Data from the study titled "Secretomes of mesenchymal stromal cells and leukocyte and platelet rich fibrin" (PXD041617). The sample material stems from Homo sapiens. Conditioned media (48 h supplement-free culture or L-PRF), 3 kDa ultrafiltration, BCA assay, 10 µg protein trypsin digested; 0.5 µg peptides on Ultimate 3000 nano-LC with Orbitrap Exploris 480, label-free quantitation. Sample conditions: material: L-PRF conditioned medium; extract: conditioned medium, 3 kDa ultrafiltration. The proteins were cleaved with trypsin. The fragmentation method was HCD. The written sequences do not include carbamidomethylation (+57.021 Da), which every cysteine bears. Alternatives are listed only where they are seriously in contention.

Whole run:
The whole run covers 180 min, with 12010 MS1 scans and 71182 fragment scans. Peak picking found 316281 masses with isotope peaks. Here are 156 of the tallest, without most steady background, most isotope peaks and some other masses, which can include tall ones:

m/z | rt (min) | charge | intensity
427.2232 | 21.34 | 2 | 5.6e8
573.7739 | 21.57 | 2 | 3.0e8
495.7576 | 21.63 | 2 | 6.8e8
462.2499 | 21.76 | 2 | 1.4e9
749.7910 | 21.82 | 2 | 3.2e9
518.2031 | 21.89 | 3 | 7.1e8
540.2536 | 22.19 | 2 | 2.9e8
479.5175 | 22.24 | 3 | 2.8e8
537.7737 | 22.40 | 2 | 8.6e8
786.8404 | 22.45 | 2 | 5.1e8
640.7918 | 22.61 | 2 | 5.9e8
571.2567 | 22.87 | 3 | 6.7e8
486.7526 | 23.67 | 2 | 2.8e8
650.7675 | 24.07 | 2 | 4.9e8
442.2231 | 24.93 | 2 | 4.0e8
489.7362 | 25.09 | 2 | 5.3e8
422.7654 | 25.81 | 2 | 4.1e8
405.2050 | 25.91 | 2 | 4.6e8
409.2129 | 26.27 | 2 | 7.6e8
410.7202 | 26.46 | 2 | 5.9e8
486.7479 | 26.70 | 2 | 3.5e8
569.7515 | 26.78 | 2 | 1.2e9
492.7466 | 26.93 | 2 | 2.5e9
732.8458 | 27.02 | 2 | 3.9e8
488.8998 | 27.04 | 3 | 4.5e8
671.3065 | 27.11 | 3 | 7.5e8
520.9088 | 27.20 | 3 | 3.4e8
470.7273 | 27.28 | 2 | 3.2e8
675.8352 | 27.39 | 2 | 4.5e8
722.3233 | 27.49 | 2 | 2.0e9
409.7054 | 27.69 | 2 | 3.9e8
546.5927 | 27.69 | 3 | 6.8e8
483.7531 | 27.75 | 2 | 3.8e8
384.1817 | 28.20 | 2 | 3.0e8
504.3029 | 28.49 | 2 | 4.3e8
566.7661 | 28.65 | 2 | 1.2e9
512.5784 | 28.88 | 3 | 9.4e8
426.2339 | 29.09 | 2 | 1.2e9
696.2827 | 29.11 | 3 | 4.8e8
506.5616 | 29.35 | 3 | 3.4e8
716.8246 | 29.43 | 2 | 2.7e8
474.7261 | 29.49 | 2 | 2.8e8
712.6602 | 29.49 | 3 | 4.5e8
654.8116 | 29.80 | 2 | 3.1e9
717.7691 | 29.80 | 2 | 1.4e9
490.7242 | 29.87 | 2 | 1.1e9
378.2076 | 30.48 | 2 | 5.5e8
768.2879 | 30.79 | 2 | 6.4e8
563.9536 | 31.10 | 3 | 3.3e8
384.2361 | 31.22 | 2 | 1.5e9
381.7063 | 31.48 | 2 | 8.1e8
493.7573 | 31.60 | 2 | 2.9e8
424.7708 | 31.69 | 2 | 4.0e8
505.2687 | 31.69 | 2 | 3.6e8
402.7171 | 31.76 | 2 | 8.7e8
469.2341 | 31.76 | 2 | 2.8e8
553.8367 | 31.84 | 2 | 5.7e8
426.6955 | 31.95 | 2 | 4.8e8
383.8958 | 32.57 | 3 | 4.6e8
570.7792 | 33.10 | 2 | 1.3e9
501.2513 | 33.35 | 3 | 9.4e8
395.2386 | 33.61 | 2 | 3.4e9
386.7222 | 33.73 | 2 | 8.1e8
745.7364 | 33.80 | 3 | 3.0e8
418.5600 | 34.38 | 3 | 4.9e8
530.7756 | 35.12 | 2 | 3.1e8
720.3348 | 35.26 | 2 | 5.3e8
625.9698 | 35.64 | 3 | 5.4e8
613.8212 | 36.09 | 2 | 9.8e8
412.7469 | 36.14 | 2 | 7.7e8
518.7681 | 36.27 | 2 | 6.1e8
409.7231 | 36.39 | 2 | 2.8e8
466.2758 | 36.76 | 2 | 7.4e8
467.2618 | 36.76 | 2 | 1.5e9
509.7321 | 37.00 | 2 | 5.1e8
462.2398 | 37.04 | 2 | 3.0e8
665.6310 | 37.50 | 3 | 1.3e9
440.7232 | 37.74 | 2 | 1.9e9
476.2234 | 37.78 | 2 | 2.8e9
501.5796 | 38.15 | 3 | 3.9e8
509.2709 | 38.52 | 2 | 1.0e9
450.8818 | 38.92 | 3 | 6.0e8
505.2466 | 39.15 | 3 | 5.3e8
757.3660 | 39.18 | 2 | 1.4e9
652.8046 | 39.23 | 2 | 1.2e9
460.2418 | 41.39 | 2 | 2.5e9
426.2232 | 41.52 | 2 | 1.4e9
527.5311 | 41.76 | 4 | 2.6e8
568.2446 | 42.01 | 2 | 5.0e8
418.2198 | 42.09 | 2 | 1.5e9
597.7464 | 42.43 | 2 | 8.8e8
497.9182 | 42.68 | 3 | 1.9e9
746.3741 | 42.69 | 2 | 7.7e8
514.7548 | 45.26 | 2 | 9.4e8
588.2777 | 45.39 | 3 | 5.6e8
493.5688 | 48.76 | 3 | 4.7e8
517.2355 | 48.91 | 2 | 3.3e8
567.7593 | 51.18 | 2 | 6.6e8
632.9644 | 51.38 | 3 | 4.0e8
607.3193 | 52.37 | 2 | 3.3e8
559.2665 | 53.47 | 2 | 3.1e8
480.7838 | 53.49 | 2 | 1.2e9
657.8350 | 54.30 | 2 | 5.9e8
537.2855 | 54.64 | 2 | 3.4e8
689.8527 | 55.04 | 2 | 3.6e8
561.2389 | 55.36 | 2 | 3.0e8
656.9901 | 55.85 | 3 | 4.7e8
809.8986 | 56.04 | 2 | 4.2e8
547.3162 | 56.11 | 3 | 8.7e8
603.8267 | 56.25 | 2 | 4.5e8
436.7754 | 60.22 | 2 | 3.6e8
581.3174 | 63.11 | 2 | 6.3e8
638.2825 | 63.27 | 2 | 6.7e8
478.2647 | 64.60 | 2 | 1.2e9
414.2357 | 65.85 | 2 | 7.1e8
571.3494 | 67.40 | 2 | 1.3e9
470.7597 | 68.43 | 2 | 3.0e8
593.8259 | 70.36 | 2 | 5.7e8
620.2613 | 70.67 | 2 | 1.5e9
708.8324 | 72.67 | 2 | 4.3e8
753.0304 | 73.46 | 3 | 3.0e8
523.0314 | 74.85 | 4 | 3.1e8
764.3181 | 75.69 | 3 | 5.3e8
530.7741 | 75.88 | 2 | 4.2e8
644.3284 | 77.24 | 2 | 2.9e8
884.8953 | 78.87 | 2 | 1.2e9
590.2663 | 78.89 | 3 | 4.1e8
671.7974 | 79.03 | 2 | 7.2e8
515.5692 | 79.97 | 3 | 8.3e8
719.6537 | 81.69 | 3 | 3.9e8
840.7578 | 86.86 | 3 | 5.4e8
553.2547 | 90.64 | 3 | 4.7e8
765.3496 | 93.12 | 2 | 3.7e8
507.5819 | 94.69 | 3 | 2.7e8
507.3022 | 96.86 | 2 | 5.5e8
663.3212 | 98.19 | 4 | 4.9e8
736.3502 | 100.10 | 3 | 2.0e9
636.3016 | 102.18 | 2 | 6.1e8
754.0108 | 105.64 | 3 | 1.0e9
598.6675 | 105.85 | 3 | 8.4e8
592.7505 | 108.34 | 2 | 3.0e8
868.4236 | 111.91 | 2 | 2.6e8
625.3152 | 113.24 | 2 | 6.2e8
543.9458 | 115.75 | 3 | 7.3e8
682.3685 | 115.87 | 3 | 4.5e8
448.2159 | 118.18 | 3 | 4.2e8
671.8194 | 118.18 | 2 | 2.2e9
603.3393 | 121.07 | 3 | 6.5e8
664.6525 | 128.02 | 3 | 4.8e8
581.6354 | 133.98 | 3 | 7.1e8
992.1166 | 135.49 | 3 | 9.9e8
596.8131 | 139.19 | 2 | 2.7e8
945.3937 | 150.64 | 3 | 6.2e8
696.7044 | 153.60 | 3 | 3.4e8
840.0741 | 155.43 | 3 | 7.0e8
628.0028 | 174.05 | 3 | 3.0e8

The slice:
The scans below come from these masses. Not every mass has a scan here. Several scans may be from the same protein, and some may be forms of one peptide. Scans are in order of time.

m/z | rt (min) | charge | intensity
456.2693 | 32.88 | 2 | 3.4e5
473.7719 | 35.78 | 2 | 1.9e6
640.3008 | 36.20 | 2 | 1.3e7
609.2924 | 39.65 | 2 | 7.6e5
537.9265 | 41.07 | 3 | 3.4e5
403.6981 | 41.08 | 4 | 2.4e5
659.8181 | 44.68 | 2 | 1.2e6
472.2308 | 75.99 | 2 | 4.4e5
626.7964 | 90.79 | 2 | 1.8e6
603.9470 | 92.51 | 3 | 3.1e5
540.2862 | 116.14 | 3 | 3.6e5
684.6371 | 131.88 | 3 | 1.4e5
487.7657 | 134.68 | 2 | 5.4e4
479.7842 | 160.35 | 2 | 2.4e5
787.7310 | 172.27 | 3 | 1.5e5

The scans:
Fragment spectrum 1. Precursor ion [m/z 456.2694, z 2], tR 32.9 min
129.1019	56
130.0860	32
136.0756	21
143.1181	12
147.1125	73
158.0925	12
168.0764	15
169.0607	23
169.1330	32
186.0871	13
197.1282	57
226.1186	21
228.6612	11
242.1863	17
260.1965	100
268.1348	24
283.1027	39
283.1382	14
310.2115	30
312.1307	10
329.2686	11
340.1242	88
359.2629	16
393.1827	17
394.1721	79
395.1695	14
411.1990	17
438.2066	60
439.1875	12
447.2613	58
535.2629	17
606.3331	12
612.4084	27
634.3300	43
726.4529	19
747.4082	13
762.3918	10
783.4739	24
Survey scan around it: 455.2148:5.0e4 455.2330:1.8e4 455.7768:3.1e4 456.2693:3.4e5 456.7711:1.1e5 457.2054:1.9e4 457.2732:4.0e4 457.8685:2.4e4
Suggested sequence: QGNGVPVLK (confidence 99%)
Peak assignments:
  260.1965 y2
  340.1242 b4-NH3
  147.1125 y1
  438.2066 b5-H2O
  447.2613 prec-H2O^2+
  197.1282 int. VP
  129.1019 y1-H2O
  634.3300 b7-H2O
  283.1027 b3-NH3
  130.0860 y1-NH3
  169.1330 int. VP-CO
  310.2115 int. PVL
  612.4084 y6
  783.4739 y8
  169.0607 b2-NH3
  726.4529 y7
  242.1863 y2-H2O
  535.2629 b6-H2O
  359.2629 y3
  168.0764 b2-H2O
  747.4082 b8-H2O
  186.0871 b2
  439.1875 b5-NH3
  158.0925 a2
  228.6612 y4^2+

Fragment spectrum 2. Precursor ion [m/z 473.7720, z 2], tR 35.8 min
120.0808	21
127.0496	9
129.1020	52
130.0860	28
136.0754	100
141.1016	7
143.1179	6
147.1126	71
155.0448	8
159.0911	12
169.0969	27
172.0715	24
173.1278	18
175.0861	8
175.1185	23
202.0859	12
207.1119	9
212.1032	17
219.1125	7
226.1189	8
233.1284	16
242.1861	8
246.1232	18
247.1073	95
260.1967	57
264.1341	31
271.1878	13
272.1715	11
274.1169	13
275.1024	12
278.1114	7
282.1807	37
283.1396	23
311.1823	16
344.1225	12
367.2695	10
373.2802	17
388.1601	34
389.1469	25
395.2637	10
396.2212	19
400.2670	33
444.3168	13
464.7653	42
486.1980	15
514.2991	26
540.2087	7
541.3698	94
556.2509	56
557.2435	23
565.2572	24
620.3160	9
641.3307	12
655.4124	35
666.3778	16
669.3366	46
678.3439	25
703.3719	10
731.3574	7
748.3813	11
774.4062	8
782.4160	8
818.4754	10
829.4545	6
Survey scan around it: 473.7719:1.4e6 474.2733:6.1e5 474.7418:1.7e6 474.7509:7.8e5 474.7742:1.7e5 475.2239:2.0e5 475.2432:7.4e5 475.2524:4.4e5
Suggested sequence: QYNPAIIK (confidence 99%)
Peak assignments:
  136.0754 immonium Y
  541.3698 y5
  147.1126 y1
  260.1967 y2
  556.2509 b5-H2O
  129.1020 y1-H2O
  669.3366 b6-H2O
  464.7653 prec-H2O^2+
  282.1807 int. PAI
  655.4124 y6
  388.1601 b3-H2O
  264.1341 a2
  130.0860 y1-NH3
  169.0969 int. PA
  389.1469 b3-NH3
  283.1396 int. NPA
  396.2212 int. NPAI
  373.2802 y3
  212.1032 int. NP
  486.1980 b4-NH3
  444.3168 y4
  271.1878 y5^2+
  274.1169 b2-H2O
  275.1024 b2-NH3
  395.2637 int. PAII
  818.4754 y7
  782.4160 b7-H2O
  242.1861 y2-H2O
  278.1114 int. YN
  141.1016 int. PA-CO

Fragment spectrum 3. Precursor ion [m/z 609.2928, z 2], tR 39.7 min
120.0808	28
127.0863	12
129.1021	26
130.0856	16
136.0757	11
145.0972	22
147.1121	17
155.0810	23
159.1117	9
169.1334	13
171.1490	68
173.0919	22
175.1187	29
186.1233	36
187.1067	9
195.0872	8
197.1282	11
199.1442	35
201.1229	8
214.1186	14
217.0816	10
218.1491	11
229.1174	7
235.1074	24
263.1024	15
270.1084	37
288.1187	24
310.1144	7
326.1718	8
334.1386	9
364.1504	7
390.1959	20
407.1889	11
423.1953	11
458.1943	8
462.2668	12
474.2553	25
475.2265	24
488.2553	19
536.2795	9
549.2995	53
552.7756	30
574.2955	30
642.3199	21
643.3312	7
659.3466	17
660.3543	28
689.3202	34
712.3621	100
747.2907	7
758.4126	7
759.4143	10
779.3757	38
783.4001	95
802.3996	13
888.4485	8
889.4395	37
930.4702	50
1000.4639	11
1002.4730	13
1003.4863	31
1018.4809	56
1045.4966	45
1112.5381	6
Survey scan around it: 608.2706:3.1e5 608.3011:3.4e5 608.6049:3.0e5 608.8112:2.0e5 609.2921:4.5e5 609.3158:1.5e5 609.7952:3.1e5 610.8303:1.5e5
Suggested sequence: ATDFAYSSTVR (confidence 99%)
Peak assignments:
  712.3621 y6
  783.4001 y7
  549.2995 y5
  930.4702 y8
  1045.4966 y9
  270.1084 b3-H2O
  175.1187 y1
  120.0808 immonium F
  288.1187 b3
  155.0810 b2-H2O
  145.0972 a2
  173.0919 b2
  462.2668 y4
  136.0757 immonium Y
  334.1386 int. DFA
  364.1504 int. TDF

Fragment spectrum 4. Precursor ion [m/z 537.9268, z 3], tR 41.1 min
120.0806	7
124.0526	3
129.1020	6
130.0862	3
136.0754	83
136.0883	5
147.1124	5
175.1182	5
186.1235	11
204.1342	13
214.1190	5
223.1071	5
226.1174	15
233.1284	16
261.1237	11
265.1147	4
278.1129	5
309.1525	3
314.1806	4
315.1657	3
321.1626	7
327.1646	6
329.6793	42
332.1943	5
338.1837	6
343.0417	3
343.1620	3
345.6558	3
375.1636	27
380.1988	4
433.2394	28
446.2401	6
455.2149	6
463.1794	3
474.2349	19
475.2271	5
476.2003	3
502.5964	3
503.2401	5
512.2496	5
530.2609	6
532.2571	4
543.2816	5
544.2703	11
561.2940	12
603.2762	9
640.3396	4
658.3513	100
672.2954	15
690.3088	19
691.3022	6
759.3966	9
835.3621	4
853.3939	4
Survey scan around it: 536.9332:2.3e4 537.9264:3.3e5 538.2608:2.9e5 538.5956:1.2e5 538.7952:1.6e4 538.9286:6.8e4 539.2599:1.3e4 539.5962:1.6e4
Suggested sequence: PYNVESYTPQTQGK (confidence 99%)
Peak assignments:
  658.3513 y6
  136.0754 immonium Y
  329.6793 y6^2+
  433.2394 y4
  375.1636 b3
  474.2349 b4
  690.3088 b6
  233.1284 a2
  226.1174 int. PQ
  672.2954 b6-H2O
  204.1342 y2
  561.2940 y5
  544.2703 y5-NH3
  186.1235 y2-H2O
  261.1237 b2
  603.2762 b5
  759.3966 y7
  321.1626 y6-NH3^2+
  327.1646 int. TPQ
  129.1020 y1-H2O
  446.2401 a4
  512.2496 int. PQTQG
  214.1190 int. NV
  543.2816 y5-H2O
  147.1124 y1
  278.1129 int. YN
  332.1943 y3
  640.3396 y6-H2O
  835.3621 b7-H2O
  380.1988 y7^2+
  314.1806 y3-H2O
  343.1620 int. NVE
  130.0862 y1-NH3
  309.1525 int. TPQ-H2O
  315.1657 y3-NH3

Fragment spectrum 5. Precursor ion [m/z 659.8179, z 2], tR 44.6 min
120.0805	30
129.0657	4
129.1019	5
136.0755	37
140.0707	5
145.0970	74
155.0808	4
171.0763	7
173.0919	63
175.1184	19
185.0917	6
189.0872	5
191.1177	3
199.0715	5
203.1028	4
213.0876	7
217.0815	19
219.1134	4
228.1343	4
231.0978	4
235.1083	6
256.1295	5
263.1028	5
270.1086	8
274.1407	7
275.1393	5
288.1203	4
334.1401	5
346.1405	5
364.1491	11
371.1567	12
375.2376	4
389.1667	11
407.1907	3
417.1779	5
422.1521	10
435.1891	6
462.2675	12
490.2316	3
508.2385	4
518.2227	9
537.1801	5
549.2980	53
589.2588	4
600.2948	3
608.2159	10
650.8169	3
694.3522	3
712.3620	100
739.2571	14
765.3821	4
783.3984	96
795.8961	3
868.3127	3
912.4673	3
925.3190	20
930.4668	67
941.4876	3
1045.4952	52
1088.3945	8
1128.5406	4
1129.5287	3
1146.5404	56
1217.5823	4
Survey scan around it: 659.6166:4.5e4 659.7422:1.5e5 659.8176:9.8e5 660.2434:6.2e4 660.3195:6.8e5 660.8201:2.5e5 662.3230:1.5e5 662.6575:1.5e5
Relative to scan 3, this peptide measures about 101.05 Da heavier. The peaks in common include scan 3's y1, y4, y5, y6, y7, y8 and y9. Moved by the same mass: that scan's b2 to 274.1407 (b3 here), b3 to 389.1667 (b4 here).
Suggested sequence: TATDFAYSSTVR (confidence 99%)
Peak assignments:
  712.3620 y6
  783.3984 y7
  145.0970 a2
  930.4668 y8
  173.0919 b2
  1146.5404 y10
  549.2980 y5
  1045.4952 y9
  136.0755 immonium Y
  120.0805 immonium F
  175.1184 y1
  217.0815 int. TD
  462.2675 y4
  371.1567 b4-H2O
  389.1667 b4
  364.1491 int. TDF
  518.2227 b5-H2O
  270.1086 int. ATD-H2O
  171.0763 int. ST-H2O
  274.1407 b3
  435.1891 int. ATDF
  235.1083 int. AY
  189.0872 int. ST
  263.1028 int. DF
  346.1405 int. TDF-H2O
  334.1401 int. DFA
  199.0715 int. TD-H2O
  256.1295 b3-H2O
  589.2588 b6-H2O
  288.1203 int. ATD
  219.1134 int. FA
  155.0808 b2-H2O
  375.2376 y3
  1217.5823 y11
  1128.5406 y10-H2O
  765.3821 y7-H2O
  191.1177 int. FA-CO
  694.3522 y6-H2O
  650.8169 prec-H2O^2+

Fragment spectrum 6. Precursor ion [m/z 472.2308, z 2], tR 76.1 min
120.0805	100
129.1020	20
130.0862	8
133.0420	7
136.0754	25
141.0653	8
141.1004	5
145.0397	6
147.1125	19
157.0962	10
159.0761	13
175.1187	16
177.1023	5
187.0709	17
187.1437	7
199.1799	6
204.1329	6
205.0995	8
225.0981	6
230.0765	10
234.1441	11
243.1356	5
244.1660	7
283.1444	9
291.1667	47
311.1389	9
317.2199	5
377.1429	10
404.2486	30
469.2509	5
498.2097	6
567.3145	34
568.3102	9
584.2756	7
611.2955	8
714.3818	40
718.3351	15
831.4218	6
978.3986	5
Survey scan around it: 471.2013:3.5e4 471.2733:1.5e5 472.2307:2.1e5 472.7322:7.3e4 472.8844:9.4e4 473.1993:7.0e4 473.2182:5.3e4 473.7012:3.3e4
Suggested sequence: none found

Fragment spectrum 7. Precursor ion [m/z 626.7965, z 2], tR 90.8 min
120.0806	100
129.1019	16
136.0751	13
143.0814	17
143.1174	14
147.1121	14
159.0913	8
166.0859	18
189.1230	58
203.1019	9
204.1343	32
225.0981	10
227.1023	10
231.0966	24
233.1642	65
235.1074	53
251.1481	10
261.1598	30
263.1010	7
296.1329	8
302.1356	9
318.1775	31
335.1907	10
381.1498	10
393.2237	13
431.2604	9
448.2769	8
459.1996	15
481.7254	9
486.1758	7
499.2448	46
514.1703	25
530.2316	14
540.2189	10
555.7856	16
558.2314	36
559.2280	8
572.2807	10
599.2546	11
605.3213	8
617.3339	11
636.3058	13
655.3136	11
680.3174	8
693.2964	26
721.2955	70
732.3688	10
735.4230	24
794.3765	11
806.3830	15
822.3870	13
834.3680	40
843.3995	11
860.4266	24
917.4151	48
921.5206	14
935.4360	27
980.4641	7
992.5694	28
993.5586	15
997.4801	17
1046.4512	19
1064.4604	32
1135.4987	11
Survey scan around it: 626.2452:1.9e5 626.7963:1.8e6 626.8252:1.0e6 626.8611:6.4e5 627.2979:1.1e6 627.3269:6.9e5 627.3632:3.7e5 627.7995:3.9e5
Suggested sequence: DFGTHYITEAV (confidence 99%)
Peak assignments:
  120.0806 immonium F
  721.2955 b6
  189.1230 y2
  235.1074 a2
  917.4151 b8-H2O
  834.3680 b7
  558.2314 b5
  1064.4604 b9
  935.4360 b8
  693.2964 a6
  1046.4512 b9-H2O
  459.1996 int. GTHY
  806.3830 a7
  530.2316 a5
  136.0751 immonium Y
  1135.4987 b10
  540.2189 b5-H2O
  302.1356 int. TEA
  296.1329 int. GTH
  263.1010 b2

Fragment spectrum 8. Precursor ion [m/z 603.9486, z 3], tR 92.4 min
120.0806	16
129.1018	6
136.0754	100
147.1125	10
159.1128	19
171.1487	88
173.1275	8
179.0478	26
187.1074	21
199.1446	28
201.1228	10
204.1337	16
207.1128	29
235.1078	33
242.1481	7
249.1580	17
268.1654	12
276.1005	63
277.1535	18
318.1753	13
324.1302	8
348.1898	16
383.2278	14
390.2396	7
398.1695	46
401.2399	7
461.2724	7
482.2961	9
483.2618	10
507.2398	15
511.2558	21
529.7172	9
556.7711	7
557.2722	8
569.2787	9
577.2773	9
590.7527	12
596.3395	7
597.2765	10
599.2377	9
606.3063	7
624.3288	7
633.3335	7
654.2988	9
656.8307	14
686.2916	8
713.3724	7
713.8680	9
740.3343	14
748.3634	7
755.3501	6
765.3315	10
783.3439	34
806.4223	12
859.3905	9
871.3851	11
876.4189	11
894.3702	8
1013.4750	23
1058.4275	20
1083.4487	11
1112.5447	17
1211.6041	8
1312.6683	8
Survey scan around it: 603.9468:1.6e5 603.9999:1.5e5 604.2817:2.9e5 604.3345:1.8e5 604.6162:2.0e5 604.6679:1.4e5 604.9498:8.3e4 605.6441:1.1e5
Suggested sequence: YAYLLQPSQFHGEPC (confidence 99%)
Peak assignments:
  136.0754 immonium Y
  276.1005 y2
  398.1695 b3
  235.1078 b2
  207.1128 a2
  179.0478 y1
  511.2558 b4
  1058.4275 y9
  348.1898 int. AYL
  120.0806 immonium F
  483.2618 a4
  597.2765 int. PSQFH
  529.7172 y9^2+
  654.2988 int. PSQFHG
  1211.6041 b10
  324.1302 int. HGE
  461.2724 int. AYLL
  596.3395 a5
  390.2396 int. YLL
  624.3288 b5

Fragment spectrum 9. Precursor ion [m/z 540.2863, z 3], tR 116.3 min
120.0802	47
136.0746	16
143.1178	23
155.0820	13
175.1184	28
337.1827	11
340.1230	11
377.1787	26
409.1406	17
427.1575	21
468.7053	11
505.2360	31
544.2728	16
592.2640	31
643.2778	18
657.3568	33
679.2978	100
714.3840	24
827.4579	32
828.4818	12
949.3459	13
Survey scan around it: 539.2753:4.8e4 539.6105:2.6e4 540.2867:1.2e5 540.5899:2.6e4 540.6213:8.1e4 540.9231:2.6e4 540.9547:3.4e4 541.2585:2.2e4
Suggested sequence: IPGIFELGISSQSDR (confidence 99%)
Peak assignments:
  679.2978 y6
  120.0802 immonium F
  657.3568 b6
  827.4579 b8
  505.2360 y4
  592.2640 y5
  175.1184 y1
  377.1787 y3
  544.2728 int. PGIFE
  155.0820 int. PG

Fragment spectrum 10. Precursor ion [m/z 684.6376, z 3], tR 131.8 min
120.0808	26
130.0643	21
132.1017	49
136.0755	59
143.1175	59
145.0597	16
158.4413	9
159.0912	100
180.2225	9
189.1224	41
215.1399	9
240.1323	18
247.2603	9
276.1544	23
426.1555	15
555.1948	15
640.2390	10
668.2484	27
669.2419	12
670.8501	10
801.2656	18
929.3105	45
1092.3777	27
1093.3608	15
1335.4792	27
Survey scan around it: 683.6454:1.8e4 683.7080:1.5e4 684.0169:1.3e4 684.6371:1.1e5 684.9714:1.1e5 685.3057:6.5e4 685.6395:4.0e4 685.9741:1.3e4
Suggested sequence: CQHEMDQYWGIGSLASGI (confidence 99%)
Peak assignments:
  159.0912 immonium W
  136.0755 immonium Y
  132.1017 y1
  929.3105 b7
  189.1224 y2
  1092.3777 b8
  668.2484 b10^2+
  1335.4792 b10
  276.1544 y3
  801.2656 b6
  145.0597 int. GS
  426.1555 b3
  555.1948 b4

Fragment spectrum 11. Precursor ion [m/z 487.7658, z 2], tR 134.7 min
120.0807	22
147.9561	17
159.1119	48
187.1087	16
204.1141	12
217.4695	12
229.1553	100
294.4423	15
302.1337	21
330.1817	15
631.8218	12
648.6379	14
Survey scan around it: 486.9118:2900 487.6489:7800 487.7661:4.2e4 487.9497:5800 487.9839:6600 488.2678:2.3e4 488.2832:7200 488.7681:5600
Suggested sequence: SVDVTLMPI (confidence 65%)
Peak assignments:
  229.1553 y2
  159.1119 a2
  302.1337 b3
  187.1087 b2

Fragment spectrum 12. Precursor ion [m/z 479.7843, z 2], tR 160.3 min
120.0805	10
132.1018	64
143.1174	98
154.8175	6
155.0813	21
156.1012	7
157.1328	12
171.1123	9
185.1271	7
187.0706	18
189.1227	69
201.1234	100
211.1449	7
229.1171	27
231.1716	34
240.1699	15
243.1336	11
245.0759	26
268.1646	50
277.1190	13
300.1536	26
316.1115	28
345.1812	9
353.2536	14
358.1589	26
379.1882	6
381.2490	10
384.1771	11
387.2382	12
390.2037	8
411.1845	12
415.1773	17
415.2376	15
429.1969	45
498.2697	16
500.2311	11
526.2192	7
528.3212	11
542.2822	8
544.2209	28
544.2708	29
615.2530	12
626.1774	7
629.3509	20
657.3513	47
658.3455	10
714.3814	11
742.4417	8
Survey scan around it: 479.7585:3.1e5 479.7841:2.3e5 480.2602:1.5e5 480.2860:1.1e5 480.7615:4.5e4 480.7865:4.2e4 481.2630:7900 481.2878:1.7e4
Suggested sequence: IPGIFELGI (confidence 99%)
Peak assignments:
  189.1227 y2
  132.1018 y1
  268.1646 b3
  657.3513 b6
  300.1536 int. ELG
  240.1699 a3
  353.2536 a4
  528.3212 b5
  381.2490 b4
  120.0805 immonium F
  171.1123 y2-H2O
  390.2037 int. IFE
  211.1449 b2

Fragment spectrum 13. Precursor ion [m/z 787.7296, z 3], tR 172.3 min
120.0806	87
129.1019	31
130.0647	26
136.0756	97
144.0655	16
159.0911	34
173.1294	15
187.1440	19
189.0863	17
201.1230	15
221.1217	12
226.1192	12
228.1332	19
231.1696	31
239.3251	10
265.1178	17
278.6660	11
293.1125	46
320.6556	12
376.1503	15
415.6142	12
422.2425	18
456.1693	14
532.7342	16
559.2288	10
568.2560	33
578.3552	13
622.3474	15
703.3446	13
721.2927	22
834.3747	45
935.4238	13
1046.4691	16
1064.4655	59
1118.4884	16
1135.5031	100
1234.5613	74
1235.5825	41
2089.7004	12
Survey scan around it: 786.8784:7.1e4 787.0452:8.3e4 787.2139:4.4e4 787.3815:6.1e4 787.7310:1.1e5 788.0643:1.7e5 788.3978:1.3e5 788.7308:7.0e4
Relative to scan 7, this peptide measures about 1108.59 Da heavier. Recurring here: that scan's b6, b7, b8, b9 and b10.
Suggested sequence: DFGTHYITEAVLGGIYEYTLV (confidence 90%)
Peak assignments:
  1135.5031 b10
  136.0756 immonium Y
  120.0806 immonium F
  1234.5613 b11
  1064.4655 b9
  293.1125 int. YE
  834.3747 b7
  568.2560 b10^2+
  231.1696 y2
  721.2927 b6
  228.1332 int. LGG
  265.1178 int. YT
  532.7342 b9^2+
  935.4238 b8

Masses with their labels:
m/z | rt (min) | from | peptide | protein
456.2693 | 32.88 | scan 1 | QGNGVPVLK | C8B
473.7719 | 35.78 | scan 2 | QYNPAIIK | C8B
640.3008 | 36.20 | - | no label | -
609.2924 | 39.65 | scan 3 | ATDFAYSSTVR | C8B
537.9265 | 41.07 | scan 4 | PYNVESYTPQTQGK | C8B
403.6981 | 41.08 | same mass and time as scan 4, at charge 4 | PYNVESYTPQTQGK | C8B
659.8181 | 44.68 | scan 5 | TATDFAYSSTVR | C8B
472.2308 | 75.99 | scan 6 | no label | -
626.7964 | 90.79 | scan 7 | DFGTHYITEAV | C8B
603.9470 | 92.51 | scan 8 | YAYLLQPSQFHGEPC | C8B
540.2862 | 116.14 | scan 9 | IPGIFELGISSQSDR | C8B
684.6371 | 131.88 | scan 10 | CQHEMDQYWGIGSLASGI | C8B
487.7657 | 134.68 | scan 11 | SVDVTLMPI (uncertain) | C8B, if the peptide is right
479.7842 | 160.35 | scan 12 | IPGIFELGI | C8B
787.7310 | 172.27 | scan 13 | DFGTHYITEAVLGGIYEYTLV | C8B

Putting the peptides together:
- Scans 1, 2, 3, 4, 5, 7, 8, 9, 10, 12 and 13: 11 peptides of Complement component C8 beta chain (C8B, P07358). These scans cover residues 86-100, 162-179, 213-226, 260-274, 339-359, 457-464, 475-486 and 509-517 of its 591 residues. Scan 11 may belong here too.